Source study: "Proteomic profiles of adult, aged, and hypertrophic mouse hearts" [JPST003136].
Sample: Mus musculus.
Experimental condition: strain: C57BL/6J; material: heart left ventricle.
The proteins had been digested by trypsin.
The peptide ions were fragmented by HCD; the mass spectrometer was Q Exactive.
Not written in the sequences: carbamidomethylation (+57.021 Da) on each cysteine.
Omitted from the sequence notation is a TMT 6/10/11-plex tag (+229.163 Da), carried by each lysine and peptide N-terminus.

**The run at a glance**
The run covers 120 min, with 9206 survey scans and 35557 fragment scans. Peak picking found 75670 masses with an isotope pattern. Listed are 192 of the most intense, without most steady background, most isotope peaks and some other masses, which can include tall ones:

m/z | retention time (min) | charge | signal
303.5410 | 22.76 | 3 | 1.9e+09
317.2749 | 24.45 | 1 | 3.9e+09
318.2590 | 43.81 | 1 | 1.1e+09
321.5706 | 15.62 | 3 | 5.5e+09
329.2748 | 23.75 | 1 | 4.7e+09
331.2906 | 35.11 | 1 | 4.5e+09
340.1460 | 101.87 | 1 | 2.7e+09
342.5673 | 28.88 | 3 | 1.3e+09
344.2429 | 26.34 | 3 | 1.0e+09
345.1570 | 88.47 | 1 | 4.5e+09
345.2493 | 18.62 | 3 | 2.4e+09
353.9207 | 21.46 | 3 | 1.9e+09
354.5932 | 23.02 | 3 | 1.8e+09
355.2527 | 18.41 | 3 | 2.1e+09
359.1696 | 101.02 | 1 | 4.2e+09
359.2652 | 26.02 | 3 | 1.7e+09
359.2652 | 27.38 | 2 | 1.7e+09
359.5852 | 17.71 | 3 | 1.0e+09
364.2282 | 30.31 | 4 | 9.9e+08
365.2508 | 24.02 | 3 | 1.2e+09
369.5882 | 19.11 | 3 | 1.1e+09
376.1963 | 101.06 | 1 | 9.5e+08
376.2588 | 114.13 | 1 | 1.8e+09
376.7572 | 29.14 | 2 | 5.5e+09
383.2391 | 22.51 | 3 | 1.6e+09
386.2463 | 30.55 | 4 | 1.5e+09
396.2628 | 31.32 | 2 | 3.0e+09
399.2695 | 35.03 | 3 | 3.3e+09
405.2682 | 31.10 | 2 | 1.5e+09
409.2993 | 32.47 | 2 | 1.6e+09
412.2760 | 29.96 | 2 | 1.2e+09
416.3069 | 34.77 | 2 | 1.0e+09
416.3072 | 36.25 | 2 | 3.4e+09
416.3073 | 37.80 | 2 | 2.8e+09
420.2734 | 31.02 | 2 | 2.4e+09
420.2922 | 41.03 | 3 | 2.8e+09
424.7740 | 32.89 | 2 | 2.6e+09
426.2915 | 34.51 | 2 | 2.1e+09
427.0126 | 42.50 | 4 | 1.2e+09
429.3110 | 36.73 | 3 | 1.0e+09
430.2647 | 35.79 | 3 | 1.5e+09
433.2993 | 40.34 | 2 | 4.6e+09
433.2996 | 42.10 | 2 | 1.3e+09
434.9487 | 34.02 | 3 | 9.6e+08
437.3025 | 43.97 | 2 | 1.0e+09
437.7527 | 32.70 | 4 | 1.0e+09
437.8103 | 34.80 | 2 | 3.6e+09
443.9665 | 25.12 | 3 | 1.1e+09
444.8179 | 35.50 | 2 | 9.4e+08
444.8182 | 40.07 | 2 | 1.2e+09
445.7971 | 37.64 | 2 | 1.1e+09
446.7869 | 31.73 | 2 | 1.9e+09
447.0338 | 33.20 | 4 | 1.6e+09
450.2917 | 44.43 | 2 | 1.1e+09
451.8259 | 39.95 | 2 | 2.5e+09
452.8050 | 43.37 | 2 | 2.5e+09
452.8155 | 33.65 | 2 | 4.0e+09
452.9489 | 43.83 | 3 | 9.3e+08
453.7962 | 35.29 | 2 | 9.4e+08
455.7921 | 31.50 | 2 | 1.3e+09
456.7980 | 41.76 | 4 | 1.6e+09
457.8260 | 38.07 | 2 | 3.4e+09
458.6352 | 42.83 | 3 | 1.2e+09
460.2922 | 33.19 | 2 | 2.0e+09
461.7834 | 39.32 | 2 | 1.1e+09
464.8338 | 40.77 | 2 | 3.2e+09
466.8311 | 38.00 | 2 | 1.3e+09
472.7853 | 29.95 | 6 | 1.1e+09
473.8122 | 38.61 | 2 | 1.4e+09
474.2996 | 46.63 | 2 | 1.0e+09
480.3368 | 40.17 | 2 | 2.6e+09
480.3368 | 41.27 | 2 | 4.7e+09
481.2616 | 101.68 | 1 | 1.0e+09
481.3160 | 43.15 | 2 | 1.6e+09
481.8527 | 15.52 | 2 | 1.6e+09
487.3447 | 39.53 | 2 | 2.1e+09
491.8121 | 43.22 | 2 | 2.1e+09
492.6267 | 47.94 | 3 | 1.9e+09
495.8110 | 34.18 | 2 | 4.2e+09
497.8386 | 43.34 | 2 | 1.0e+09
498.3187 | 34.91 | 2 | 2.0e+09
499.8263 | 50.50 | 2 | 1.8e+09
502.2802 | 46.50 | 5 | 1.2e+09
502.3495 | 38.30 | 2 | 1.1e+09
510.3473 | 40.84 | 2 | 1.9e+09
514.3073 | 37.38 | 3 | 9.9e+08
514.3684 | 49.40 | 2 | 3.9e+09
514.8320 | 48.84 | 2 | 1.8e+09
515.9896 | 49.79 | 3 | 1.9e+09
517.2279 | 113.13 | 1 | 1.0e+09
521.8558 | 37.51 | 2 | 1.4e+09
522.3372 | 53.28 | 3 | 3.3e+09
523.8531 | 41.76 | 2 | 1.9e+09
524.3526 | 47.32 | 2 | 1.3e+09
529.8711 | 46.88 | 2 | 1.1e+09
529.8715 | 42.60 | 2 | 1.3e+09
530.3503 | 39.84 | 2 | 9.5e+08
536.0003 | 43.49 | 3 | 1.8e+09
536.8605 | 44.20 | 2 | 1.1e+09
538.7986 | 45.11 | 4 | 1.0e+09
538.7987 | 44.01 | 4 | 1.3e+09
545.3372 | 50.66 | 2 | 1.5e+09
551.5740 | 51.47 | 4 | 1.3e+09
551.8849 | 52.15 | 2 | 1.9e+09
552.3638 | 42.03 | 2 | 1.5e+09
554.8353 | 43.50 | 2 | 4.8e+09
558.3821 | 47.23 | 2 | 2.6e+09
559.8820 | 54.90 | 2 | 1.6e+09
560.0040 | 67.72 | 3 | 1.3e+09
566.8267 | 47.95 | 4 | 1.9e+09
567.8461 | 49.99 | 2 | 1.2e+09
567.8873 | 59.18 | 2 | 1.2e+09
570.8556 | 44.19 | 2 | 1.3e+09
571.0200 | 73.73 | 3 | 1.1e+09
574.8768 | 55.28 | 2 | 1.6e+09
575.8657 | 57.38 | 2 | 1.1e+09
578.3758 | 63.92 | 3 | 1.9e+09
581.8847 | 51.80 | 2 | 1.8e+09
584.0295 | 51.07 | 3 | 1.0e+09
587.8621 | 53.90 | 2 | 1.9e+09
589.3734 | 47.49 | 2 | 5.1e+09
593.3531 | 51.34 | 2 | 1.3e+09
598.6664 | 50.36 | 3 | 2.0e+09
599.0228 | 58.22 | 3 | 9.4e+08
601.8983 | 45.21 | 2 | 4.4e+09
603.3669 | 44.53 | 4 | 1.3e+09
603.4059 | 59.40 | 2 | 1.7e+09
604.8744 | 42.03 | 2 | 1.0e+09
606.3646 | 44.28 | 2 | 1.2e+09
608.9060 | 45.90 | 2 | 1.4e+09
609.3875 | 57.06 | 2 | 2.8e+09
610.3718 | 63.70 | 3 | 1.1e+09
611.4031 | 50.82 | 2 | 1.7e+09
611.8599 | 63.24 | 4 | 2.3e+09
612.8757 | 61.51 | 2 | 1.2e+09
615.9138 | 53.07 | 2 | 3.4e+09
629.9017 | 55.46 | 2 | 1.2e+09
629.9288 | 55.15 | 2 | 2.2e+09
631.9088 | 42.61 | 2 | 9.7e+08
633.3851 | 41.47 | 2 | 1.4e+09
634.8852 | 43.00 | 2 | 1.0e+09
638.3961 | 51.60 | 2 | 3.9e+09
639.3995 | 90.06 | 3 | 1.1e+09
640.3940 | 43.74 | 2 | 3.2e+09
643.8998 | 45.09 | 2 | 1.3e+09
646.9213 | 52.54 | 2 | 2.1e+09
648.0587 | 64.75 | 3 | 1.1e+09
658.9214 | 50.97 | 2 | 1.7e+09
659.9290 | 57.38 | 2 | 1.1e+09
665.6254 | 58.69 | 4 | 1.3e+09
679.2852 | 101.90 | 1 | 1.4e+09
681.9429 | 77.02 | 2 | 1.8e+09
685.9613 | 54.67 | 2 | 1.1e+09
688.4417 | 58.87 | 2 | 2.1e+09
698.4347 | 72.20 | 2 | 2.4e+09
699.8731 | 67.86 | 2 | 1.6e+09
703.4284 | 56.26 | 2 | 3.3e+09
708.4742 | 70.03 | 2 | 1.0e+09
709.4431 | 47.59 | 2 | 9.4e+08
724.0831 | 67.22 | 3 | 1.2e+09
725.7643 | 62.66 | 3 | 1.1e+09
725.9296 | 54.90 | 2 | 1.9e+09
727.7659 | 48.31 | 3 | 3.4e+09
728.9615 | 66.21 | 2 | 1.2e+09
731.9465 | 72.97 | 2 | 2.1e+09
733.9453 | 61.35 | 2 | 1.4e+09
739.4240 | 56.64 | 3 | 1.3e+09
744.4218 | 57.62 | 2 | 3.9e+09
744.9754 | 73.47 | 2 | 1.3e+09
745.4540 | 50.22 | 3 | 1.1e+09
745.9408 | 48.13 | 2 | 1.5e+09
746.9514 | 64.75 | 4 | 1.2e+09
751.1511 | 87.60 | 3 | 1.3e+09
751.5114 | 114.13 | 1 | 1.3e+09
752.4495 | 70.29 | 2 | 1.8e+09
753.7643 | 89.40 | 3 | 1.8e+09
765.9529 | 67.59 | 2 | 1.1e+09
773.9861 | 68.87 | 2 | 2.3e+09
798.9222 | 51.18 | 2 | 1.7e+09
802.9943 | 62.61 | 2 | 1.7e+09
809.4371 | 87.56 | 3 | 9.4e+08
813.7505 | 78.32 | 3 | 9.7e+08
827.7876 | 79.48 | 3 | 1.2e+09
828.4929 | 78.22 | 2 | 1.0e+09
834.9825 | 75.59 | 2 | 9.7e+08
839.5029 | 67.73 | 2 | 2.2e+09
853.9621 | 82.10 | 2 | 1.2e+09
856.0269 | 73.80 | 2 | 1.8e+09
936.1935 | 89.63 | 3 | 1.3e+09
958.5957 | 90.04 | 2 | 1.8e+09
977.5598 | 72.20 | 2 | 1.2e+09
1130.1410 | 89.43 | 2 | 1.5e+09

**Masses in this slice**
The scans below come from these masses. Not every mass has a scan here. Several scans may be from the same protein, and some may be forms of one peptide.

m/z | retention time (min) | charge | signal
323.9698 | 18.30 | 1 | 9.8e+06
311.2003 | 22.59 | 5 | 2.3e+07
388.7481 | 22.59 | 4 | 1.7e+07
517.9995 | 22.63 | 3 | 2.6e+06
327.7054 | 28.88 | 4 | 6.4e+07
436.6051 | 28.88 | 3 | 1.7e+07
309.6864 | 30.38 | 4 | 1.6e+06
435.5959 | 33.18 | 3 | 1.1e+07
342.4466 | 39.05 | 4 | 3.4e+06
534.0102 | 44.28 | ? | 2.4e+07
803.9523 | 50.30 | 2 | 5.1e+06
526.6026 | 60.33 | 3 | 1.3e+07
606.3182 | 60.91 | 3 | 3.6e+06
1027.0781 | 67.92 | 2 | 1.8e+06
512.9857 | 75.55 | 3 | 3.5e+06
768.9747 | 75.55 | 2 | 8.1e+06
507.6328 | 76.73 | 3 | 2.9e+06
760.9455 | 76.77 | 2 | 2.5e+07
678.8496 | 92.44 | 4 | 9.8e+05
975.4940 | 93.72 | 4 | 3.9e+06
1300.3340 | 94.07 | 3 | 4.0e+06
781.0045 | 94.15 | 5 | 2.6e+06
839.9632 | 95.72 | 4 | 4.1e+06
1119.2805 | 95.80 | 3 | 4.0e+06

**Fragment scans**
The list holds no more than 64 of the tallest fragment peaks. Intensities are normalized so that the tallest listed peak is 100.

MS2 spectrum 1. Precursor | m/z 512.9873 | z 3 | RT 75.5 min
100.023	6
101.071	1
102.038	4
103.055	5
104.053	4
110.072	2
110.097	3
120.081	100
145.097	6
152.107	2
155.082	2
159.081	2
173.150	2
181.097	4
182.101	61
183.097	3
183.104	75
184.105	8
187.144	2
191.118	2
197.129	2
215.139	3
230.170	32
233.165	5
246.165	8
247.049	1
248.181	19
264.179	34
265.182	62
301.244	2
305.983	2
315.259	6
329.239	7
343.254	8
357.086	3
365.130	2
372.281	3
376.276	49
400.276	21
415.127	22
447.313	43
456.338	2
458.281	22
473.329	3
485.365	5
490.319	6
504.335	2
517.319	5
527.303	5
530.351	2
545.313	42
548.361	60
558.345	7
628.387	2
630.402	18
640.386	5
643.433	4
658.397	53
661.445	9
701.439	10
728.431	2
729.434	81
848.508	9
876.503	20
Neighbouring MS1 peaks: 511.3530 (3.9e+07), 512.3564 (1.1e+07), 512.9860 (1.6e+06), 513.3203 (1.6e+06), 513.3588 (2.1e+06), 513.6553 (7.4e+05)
Fragment annotation:
imm(F): 120.081
int. LT-CO: 187.144
int. LT-H2O: 197.129
int. LT: 215.139
intact tag: 230.170
a1: 315.259
b1: 343.254
y1: 376.276
y2: 447.313
b2: 458.281
a3: 517.319
b3-H2O: 527.303
y3-H2O: 530.351
b3: 545.313
y3: 548.361
a4: 630.402
b4-H2O: 640.386
y4-H2O: 643.433
b4: 658.397
y4: 661.445
a5: 701.439
b5: 729.434
a6: 848.508
b6: 876.503
Peptide: LDSLAFLTAK
How sure: 0.99
Protein: Nebulin-related-anchoring protein (Nrap, Q80XB4)

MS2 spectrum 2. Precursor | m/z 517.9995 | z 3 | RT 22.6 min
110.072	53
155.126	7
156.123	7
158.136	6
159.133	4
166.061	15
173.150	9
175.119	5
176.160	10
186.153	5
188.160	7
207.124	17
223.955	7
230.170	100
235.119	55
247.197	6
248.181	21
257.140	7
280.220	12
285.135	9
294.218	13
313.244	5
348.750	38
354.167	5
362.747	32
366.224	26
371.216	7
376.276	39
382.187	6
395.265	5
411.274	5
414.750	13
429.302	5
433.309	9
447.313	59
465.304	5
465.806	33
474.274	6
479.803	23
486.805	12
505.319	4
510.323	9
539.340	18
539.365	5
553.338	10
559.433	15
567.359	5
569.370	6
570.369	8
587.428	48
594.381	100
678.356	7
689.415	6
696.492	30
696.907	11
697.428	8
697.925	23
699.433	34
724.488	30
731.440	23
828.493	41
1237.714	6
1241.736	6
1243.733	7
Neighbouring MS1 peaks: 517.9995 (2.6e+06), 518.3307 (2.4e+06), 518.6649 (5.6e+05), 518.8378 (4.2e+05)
Fragment annotation:
imm(H): 110.072
int. HP-CO: 207.124
intact tag: 230.170
int. HP: 235.119
int. HF-CO: 257.140
int. HF: 285.135
b1++: 294.218
b2++: 362.747
y4++: 366.224
y1: 376.276
int. PHF: 382.187
b3++: 411.274
y5++: 414.750
y2-H2O: 429.302
y2: 447.313
b4++: 479.803
b5++: 553.338
a1: 559.433
b1: 587.428
y3: 594.381
a2: 696.492
b2: 724.488
y4: 731.440
y5: 828.493
Peptide: KHPHFAK
How sure: 0.90
Protein: Hexokinase-2 (Hk2, O08528)

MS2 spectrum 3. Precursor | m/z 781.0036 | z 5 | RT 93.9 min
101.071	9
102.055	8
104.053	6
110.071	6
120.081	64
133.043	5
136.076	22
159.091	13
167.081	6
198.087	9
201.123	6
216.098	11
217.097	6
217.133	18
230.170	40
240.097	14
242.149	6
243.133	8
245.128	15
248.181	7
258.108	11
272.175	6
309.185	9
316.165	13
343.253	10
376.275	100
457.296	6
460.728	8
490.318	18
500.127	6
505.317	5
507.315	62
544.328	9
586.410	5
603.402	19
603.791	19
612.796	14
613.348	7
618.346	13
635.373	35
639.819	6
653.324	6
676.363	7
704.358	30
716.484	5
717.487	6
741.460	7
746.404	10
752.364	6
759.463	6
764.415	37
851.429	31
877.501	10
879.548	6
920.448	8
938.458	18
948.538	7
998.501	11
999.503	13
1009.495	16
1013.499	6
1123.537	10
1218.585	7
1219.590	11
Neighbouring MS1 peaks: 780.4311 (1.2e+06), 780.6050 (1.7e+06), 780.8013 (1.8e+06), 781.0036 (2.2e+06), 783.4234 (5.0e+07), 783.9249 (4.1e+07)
Fragment annotation:
imm(Q): 101.071
imm(E): 102.055
imm(M): 104.053
imm(F): 120.081
imm(C(cam)): 133.043
int. NT-H2O: 198.087
int. TV: 201.123
int. NT: 216.098
int. PF-CO: 217.133
intact tag: 230.170
int. EQ-H2O: 240.097
int. QI: 242.149
int. IE: 243.133
int. PF: 245.128
int. EQ: 258.108
int. PFA: 316.165
b1: 343.253
y1: 376.275
b2: 457.296
y2: 507.315
b3: 544.328
y3-NH3: 618.346
y3: 635.373
a4: 676.363
b4: 704.358
y4-H2O: 746.404
y4: 764.415
b5: 851.429
y5: 877.501
b6-H2O: 920.448
b6: 938.458
y6: 948.538
b7: 1009.495
b8: 1123.537
Peptide: INSCFSANTVEQIIENLRQDGSPFAIEQMK at M+3
How sure: 0.45
Other candidates: INSCFSANTVEQIIEN(deam)LRQDGSPFAIEQMK at M+2 (prob. 0.30); INSCFSANTVEQIIENLRQ(deam)DGSPFAIEQMK at M+2 (prob. 0.10); INSCFSANTVEQ(deam)IIENLRQDGSPFAIEQMK at M+2 (prob. 0.10)
The 1 Da shift has two readings: isotope or deamidation.
Protein: 3-hydroxyisobutyryl-CoA hydrolase, mitochondrial (Hibch, Q8QZS1)

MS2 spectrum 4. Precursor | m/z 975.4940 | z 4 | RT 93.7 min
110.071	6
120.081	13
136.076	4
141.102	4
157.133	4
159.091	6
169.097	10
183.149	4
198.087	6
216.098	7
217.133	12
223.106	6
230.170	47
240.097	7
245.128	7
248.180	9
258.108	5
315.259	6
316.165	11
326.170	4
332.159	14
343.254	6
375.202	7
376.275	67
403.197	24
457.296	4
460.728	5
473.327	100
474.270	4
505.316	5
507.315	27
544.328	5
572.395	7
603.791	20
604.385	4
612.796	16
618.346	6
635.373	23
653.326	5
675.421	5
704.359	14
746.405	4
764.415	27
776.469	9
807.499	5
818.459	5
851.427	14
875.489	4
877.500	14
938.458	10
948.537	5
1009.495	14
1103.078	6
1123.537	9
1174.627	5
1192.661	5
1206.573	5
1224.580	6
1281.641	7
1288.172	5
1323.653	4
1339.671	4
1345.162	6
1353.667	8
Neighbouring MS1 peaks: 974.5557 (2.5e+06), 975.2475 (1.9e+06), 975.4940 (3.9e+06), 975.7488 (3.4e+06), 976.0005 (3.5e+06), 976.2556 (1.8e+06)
Fragment annotation:
imm(F): 120.081
int. NT-H2O: 198.087
int. NT: 216.098
int. PF-CO: 217.133
intact tag: 230.170
int. EQ-H2O: 240.097
int. PF: 245.128
int. EQ: 258.108
a1: 315.259
int. PFA: 316.165
int. SPF: 332.159
b1: 343.254
y1: 376.275
int. SPFA: 403.197
b2: 457.296
y2: 507.315
b3: 544.328
y3-NH3: 618.346
y3: 635.373
b4: 704.359
y4-H2O: 746.405
y4: 764.415
b5: 851.427
y5: 877.500
b6: 938.458
y6: 948.537
b7: 1009.495
y17++: 1103.078
b8: 1123.537
y8: 1192.661
b9-H2O: 1206.573
b9: 1224.580
b20++: 1281.641
y20++: 1288.172
b10: 1323.653
b22-NH3++: 1345.162
b22++: 1353.667
Peptide: INSCFSANTVEQIIENLRQDGSPFAIEQMK at M+1
How sure: 0.90
Protein: 3-hydroxyisobutyryl-CoA hydrolase, mitochondrial (Hibch, Q8QZS1)

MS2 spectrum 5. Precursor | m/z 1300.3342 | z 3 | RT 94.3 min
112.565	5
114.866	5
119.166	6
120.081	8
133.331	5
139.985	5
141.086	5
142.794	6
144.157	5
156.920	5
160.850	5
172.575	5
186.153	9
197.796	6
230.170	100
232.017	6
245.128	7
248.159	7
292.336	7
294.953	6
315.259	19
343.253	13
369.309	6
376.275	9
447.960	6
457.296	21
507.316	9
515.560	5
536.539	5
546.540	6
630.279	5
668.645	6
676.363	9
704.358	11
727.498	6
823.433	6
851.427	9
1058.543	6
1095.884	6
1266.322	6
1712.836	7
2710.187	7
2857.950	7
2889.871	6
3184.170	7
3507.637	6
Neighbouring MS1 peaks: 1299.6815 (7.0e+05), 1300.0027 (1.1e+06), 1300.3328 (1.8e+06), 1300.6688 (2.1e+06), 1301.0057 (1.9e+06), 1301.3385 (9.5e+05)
Fragment annotation:
imm(F): 120.081
intact tag: 230.170
a1: 315.259
b1: 343.253
y1: 376.275
b2: 457.296
y2: 507.316
a4: 676.363
b4: 704.358
a5: 823.433
b5: 851.427
y28-NH3++: 1712.836
Peptide: INSCFSANTVEQIIENLRQDGSPFAIEQMK at M+1
How sure: 0.40
Other candidates: INSCFSAN(deam)TVEQIIENLRQDGSPFAIEQMK (prob. 0.05); INSCFSANTVEQIIEN(deam)LRQDGSPFAIEQMK (prob. 0.05)
The 1 Da shift has two readings: isotope or deamidation.
Protein: 3-hydroxyisobutyryl-CoA hydrolase, mitochondrial (Hibch, Q8QZS1), if the peptide is right

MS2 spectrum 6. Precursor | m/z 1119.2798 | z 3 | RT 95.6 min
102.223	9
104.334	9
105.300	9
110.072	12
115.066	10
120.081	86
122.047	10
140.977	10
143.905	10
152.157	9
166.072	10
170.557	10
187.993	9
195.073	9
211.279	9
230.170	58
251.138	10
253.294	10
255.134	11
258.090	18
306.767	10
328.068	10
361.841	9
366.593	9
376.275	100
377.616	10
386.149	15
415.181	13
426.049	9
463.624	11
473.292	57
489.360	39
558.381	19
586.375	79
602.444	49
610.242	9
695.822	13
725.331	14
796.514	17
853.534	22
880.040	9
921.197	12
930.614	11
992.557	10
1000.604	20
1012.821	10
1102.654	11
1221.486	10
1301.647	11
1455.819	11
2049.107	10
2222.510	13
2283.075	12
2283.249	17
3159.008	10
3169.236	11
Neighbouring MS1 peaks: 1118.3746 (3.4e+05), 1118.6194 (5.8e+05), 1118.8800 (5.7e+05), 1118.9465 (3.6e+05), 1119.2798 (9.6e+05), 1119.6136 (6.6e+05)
Fragment annotation:
imm(F): 120.081
intact tag: 230.170
int. PC: 258.090
y1: 376.275
int. PCQ: 386.149
b3: 473.292
y2: 489.360
a4: 558.381
b4: 586.375
y3: 602.444
b6: 796.514
b7: 853.534
y6: 930.614
b8: 1000.604
Peptide: GVSLPLGFTFSFPCQQNSLDQSILLK at M+1
How sure: 0.85
Protein: Hexokinase-2 (Hk2, O08528)

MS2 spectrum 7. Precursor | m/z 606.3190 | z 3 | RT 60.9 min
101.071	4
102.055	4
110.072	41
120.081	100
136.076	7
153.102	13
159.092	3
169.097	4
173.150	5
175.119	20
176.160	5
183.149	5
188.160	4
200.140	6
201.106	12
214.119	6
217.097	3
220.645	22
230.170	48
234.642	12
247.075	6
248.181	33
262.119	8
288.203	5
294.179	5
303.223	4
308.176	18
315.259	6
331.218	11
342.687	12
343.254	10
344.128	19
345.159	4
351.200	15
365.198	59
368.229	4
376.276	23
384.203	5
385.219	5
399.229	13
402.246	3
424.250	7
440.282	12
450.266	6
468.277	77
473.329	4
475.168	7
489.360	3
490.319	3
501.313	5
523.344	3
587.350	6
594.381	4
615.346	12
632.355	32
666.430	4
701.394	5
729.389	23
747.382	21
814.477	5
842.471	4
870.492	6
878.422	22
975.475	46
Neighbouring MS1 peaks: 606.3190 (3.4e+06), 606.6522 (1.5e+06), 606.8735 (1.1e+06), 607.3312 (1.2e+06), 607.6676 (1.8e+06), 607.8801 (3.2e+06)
Fragment annotation:
imm(H): 110.072
imm(F): 120.081
y1: 175.119
int. VN: 214.119
intact tag: 230.170
b2++: 234.642
int. MD: 247.075
int. FN: 262.119
y2: 288.203
a1: 303.223
b3++: 308.176
b1: 331.218
int. PMD: 344.128
int. MVN: 345.159
b4++: 365.198
y3-NH3: 385.219
y3: 402.246
a2: 440.282
b2-H2O: 450.266
b2: 468.277
int. PMDM: 475.168
y4: 501.313
a3: 587.350
b3: 615.346
y5: 632.355
a4: 701.394
b4: 729.389
y6: 747.382
a5: 814.477
b5: 842.471
y7: 878.422
y8: 975.475
Peptide: THFNLPMDMVNLR
How sure: 0.99
Protein: Nebulin-related-anchoring protein (Nrap, Q80XB4)

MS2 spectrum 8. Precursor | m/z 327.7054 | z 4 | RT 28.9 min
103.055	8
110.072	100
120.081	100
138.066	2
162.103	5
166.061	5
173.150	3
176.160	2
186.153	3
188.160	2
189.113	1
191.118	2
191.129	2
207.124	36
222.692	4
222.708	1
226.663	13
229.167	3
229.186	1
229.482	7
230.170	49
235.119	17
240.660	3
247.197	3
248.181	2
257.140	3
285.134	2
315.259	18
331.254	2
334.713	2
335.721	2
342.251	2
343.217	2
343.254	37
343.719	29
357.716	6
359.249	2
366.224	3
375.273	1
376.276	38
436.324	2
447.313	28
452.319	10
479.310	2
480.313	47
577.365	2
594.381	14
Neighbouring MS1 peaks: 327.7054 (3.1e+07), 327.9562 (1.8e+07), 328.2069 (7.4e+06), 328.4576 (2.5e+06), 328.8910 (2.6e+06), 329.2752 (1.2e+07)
Fragment annotation:
imm(H): 110.072
imm(F): 120.081
int. HP-CO: 207.124
intact tag: 230.170
int. HP: 235.119
b2++: 240.660
int. HF-CO: 257.140
int. HF: 285.134
a1: 315.259
b1: 343.254
b4++: 357.716
y1-NH3: 359.249
y4++: 366.224
y1: 376.276
y2: 447.313
a2: 452.319
b2: 480.313
b3: 577.365
y3: 594.381
Peptide: LHPHFAK
How sure: 0.99
Protein: Hexokinase-2 (Hk2, O08528)

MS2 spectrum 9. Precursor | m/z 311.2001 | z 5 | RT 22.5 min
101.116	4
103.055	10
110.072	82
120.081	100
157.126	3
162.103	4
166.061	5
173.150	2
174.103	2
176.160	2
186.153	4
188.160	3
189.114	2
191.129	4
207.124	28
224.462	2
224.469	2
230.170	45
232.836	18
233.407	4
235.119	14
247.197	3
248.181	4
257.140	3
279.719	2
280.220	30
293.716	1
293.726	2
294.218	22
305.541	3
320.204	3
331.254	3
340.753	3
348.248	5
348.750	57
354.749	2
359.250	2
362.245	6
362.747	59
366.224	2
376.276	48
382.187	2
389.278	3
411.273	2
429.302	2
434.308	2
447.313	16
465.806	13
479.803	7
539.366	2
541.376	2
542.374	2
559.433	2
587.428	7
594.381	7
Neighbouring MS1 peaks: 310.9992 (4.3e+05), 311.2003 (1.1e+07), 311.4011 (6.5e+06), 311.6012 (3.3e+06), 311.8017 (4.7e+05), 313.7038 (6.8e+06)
The same neutral mass as scan 2, at another charge and at about the same time. The peaks in common include scan 2's b1++, b2++, b3++, b4++, y1, y2, y3 and y4++.
Fragment annotation:
imm(H): 110.072
imm(F): 120.081
int. HP-CO: 207.124
intact tag: 230.170
int. HP: 235.119
b1++: 294.218
b4+++: 320.204
y1-NH3: 359.250
b2++: 362.747
y4++: 366.224
y1: 376.276
int. PHF: 382.187
b3++: 411.273
y2-H2O: 429.302
y2: 447.313
b4++: 479.803
a1: 559.433
b1: 587.428
y3: 594.381
Peptide: KHPHFAK
How sure: 0.99
Protein: Hexokinase-2 (Hk2, O08528)

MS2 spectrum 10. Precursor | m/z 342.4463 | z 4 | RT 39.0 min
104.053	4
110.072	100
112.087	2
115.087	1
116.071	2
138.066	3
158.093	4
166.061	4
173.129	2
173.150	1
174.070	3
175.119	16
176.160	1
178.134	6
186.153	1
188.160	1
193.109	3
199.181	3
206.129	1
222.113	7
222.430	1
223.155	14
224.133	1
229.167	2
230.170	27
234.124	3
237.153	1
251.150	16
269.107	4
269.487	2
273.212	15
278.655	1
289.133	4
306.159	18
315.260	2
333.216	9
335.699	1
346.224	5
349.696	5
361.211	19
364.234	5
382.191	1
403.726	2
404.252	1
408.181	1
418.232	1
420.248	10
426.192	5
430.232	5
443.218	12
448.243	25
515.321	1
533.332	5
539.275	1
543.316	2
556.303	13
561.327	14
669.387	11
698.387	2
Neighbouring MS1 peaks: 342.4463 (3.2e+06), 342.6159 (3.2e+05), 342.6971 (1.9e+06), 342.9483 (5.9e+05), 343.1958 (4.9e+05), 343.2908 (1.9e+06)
Fragment annotation:
imm(M): 104.053
imm(H): 110.072
imm(R-NH3): 112.087
y1-NH3: 158.093
y1: 175.119
y3++: 222.113
int. IH-CO: 223.155
intact tag: 230.170
int. IH: 251.150
int. HM: 269.107
y6+++: 269.487
y4++: 278.655
y2-NH3: 289.133
y2: 306.159
a1: 333.216
b4++: 349.696
b1: 361.211
int. IHL: 364.234
int. IHM: 382.191
y6++: 403.726
a2: 420.248
y3-NH3: 426.192
b2-H2O: 430.232
y3: 443.218
b2: 448.243
a3: 533.332
y4-NH3: 539.275
b3-H2O: 543.316
y4: 556.303
b3: 561.327
y5: 669.387
b4: 698.387
Peptide: MSIHLIHMR
How sure: 0.99
Protein: HIG1 domain family member 1A, mitochondrial (Higd1a, Q9JLR9)

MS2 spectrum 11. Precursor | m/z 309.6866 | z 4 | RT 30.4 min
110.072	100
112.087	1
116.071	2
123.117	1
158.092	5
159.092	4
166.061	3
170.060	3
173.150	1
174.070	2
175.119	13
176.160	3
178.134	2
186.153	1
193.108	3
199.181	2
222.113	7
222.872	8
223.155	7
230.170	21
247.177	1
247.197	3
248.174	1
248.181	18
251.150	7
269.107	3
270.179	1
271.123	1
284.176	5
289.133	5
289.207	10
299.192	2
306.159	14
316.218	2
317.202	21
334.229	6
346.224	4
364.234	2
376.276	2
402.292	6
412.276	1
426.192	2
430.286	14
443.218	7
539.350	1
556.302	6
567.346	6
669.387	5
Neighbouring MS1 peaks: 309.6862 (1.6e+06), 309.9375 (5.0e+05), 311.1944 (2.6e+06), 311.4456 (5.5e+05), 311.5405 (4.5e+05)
Against scan 10, this peptide measures about 131.04 Da lighter. Recurring here: that scan's y1, y2, y3, y3++, y4 and y5. Moved by the same mass, divided by the ion's charge: that scan's b2 to 317.202 (b1 here), b3 to 430.286 (b2 here), b4 to 567.346 (b3 here), b4++ to 284.176 (b3++ here).
Fragment annotation:
imm(H): 110.072
imm(R-NH3): 112.087
y1-NH3: 158.092
y1: 175.119
y3++: 222.113
int. IH-CO: 223.155
intact tag: 230.170
int. IH: 251.150
int. HM: 269.107
b3++: 284.176
y2-NH3: 289.133
a1: 289.207
y2: 306.159
b1: 317.202
int. IHL: 364.234
a2: 402.292
b2-H2O: 412.276
y3-NH3: 426.192
b2: 430.286
y3: 443.218
a3: 539.350
y4: 556.302
b3: 567.346
y5: 669.387
Peptide: SIHLIHMR
How sure: 0.99
Protein: HIG1 domain family member 1A, mitochondrial (Higd1a, Q9JLR9)

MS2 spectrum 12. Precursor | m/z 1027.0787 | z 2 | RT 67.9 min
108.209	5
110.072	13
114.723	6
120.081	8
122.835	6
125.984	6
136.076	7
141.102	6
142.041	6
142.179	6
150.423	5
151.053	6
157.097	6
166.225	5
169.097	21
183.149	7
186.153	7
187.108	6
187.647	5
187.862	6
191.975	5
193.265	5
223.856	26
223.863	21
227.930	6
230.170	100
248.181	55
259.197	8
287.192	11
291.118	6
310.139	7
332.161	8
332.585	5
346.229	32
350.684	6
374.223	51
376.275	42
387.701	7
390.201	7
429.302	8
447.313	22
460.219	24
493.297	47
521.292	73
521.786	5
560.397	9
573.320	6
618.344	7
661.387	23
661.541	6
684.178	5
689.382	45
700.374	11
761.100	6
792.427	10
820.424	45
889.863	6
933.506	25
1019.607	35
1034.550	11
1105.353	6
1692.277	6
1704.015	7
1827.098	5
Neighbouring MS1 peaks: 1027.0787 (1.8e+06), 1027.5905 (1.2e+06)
Fragment annotation:
imm(F): 120.081
imm(Y): 136.076
int. PA-CO: 141.102
int. PA: 169.097
intact tag: 230.170
a1: 259.197
b1: 287.192
int. SFP: 332.161
a2: 346.229
b2: 374.223
y1: 376.275
y2-H2O: 429.302
y2: 447.313
int. PAYQ: 460.219
a3: 493.297
b3: 521.292
y3: 560.397
b4: 618.344
a5: 661.387
b5: 689.382
a6: 792.427
b6: 820.424
b7: 933.506
y7: 1019.607
b8: 1034.550
Peptide: GSFPAMITPAYQIAK
How sure: 0.99
Protein: Nebulin-related-anchoring protein (Nrap, Q80XB4)

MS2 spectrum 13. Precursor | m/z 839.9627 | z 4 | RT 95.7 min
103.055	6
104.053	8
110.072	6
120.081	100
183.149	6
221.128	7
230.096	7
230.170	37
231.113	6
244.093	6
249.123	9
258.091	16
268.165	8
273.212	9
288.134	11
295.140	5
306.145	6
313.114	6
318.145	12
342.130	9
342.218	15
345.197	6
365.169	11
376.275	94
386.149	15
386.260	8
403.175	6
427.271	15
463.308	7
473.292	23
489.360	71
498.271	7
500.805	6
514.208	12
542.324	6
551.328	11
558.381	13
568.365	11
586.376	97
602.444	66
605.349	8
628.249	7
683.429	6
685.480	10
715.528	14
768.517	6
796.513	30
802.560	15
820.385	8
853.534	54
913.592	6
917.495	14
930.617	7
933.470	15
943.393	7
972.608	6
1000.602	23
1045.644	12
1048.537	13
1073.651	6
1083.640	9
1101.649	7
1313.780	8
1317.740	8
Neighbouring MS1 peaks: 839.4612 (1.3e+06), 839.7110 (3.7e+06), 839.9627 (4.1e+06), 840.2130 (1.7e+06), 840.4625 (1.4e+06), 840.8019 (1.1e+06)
Fragment annotation:
imm(F): 120.081
int. FT-CO: 221.128
int. PC-CO: 230.096
intact tag: 230.170
int. FT-H2O: 231.113
int. DQ: 244.093
int. FT: 249.123
int. PC: 258.091
int. PLG: 268.165
int. GFT-H2O: 288.134
int. GFT: 306.145
y1: 376.275
int. PCQ: 386.149
b2: 386.260
b3: 473.292
y2: 489.360
int. PCQQ: 514.208
a4: 558.381
b4-H2O: 568.365
b4: 586.376
y3: 602.444
int. PCQQN: 628.249
b5: 683.429
y4: 715.528
a6: 768.517
b6: 796.513
y5: 802.560
b7: 853.534
y6-NH3: 913.592
y6: 930.617
a8: 972.608
b8: 1000.602
y7: 1045.644
a9: 1073.651
b9-H2O: 1083.640
b9: 1101.649
b11-H2O: 1317.740
Peptide: GVSLPLGFTFSFPCQQNSLDQSILLK at M+2
How sure: 0.95
Protein: Hexokinase-2 (Hk2, O08528)

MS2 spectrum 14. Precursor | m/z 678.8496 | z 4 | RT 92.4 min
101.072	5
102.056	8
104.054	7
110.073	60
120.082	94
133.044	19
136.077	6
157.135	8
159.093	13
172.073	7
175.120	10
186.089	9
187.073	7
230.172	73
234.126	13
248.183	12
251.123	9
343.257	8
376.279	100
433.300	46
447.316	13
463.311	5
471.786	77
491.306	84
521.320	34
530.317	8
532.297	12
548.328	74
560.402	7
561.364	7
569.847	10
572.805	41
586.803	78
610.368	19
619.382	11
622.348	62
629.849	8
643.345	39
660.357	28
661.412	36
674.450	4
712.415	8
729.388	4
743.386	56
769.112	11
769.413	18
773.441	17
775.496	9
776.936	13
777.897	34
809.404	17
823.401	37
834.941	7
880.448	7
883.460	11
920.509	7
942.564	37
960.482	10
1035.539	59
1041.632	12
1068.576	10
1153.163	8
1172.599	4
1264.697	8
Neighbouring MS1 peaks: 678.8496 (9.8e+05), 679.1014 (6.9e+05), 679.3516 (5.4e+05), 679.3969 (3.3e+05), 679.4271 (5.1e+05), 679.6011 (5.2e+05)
Fragment annotation:
imm(Q): 101.072
imm(E): 102.056
imm(M): 104.054
imm(H): 110.073
imm(F): 120.082
imm(C(cam)): 133.044
int. AN: 186.089
intact tag: 230.172
y1: 376.279
y2: 491.306
b4: 532.297
b9++: 586.803
y3: 622.348
b10++: 643.345
b5: 660.357
b12++: 743.386
y4: 769.413
b6: 773.441
y19+++: 809.404
b13++: 823.401
y5: 883.460
b7: 920.509
b8: 1035.539
b9: 1172.599
Peptide: GSGTQLFDHIAECLANFMDK
How sure: 0.90
Protein: Hexokinase-2 (Hk2, O08528)

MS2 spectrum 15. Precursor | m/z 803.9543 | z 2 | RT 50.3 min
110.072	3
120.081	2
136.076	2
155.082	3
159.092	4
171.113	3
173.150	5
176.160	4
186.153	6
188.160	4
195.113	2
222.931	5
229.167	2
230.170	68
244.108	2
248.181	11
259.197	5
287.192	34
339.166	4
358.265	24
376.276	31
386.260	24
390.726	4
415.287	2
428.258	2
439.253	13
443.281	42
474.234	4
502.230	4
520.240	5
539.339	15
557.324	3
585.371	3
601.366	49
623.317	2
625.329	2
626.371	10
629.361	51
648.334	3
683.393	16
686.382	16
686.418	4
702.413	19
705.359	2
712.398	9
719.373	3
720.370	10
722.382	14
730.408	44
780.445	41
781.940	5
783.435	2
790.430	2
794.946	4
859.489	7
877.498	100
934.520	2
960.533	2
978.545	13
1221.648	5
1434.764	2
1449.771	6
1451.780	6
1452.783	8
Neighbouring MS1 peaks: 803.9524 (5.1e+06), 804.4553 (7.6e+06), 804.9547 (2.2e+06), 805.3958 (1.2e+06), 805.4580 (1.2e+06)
Fragment annotation:
imm(Y): 136.076
int. PG: 155.082
imm(W): 159.092
int. PP: 195.113
intact tag: 230.170
int. GW: 244.108
a1: 259.197
b1: 287.192
int. PPGS: 339.166
a2: 358.265
y1: 376.276
b2: 386.260
y5++: 390.726
a3: 415.287
y6++: 439.253
b3: 443.281
int. PPGSY: 502.230
y2: 539.339
a4: 601.366
y3: 626.371
b4: 629.361
y4: 683.393
a5: 702.413
b5-H2O: 712.398
b5: 730.408
y5: 780.445
precursor-H2O++: 794.946
y6-H2O: 859.489
y6: 877.498
y7-H2O: 960.533
y7: 978.545
y9: 1221.648
Peptide: GVGWTPPGSYK
How sure: 0.99
Protein: Nebulin-related-anchoring protein (Nrap, Q80XB4)

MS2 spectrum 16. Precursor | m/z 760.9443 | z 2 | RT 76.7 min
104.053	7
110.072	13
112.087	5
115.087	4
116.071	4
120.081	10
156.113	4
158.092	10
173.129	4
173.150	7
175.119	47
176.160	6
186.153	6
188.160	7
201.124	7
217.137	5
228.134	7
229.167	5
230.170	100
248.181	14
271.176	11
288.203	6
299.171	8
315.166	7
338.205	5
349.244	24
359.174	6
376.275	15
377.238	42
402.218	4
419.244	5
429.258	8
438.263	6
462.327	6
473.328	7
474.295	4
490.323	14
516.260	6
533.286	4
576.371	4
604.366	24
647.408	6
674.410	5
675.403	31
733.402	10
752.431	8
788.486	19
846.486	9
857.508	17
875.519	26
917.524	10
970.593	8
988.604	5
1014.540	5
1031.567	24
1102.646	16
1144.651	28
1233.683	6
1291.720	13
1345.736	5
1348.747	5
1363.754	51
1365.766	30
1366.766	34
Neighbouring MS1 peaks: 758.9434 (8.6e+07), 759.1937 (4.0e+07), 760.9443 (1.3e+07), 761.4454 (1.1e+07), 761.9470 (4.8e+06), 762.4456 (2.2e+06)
Fragment annotation:
imm(M): 104.053
imm(R-NH3): 112.087
imm(F): 120.081
y1-NH3: 158.092
int. LS-CO: 173.129
y1: 175.119
int. LS: 201.124
int. LN: 228.134
intact tag: 230.170
y2-NH3: 271.176
y2: 288.203
int. LNA: 299.171
int. SLN: 315.166
a1: 349.244
int. LNM: 359.174
b1: 377.238
y3-NH3: 402.218
y3: 419.244
a2: 462.327
b2: 490.323
y4-NH3: 516.260
y4: 533.286
a3: 576.371
b3: 604.366
a4: 647.408
b4: 675.403
y6: 733.402
precursor-NH3++: 752.431
b5: 788.486
y7: 846.486
b6-H2O: 857.508
b6: 875.519
y8: 917.524
b7-H2O: 970.593
b7: 988.604
y9-NH3: 1014.540
y9: 1031.567
b8: 1102.646
y10: 1144.651
b9: 1233.683
Peptide: FLNALSLNMIR
How sure: 0.99
Protein: 3-hydroxyisobutyryl-CoA hydrolase, mitochondrial (Hibch, Q8QZS1)

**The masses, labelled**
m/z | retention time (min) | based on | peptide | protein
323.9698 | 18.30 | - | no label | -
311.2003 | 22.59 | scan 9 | KHPHFAK | Hk2
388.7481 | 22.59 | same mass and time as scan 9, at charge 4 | KHPHFAK | Hk2
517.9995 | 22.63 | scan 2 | KHPHFAK | Hk2
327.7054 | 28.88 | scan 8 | LHPHFAK | Hk2
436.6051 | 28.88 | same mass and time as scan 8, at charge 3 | LHPHFAK | Hk2
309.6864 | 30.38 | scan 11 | SIHLIHMR | Higd1a
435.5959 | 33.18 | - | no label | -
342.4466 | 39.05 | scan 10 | MSIHLIHMR | Higd1a
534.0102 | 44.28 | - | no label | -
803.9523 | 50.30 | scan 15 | GVGWTPPGSYK | Nrap
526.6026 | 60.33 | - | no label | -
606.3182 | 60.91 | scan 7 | THFNLPMDMVNLR | Nrap
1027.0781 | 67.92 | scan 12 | GSFPAMITPAYQIAK | Nrap
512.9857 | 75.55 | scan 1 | LDSLAFLTAK | Nrap
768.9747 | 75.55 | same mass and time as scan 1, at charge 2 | LDSLAFLTAK | Nrap
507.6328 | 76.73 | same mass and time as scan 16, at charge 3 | FLNALSLNMIR | Hibch
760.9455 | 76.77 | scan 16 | FLNALSLNMIR | Hibch
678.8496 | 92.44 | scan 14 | GSGTQLFDHIAECLANFMDK | Hk2
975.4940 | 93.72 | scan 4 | INSCFSANTVEQIIENLRQDGSPFAIEQMK at M+1 | Hibch
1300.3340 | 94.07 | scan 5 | INSCFSANTVEQIIENLRQDGSPFAIEQMK at M+1 (only a guess) | Hibch, if the peptide is right
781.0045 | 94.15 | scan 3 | INSCFSANTVEQIIENLRQDGSPFAIEQMK at M+3 (uncertain) | Hibch
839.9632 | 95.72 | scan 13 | GVSLPLGFTFSFPCQQNSLDQSILLK at M+2 | Hk2
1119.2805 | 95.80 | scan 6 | GVSLPLGFTFSFPCQQNSLDQSILLK at M+1 | Hk2

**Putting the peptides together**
- Scans 1, 7, 12 and 15: 4 peptides of Nebulin-related-anchoring protein (Nrap, Q80XB4). These scans cover residues 237-251, 623-635, 799-808 and 1661-1671 of its 1728 residues.
- Scans 2, 6, 8, 9, 13 and 14: 4 peptides of Hexokinase-2 (Hk2, O08528). These scans cover residues 121-140, 419-425, 593-618 and 867-873 of its 917 residues.
- Scans 3, 4 and 16: 2 peptides of 3-hydroxyisobutyryl-CoA hydrolase, mitochondrial (Hibch, Q8QZS1). These scans cover residues 55-65 and 267-296 of its 385 residues. Scan 5 may belong here too.
- Scans 10 and 11: 2 peptides of HIG1 domain family member 1A, mitochondrial (Higd1a, Q9JLR9). These scans cover residues 56-64 of its 95 residues.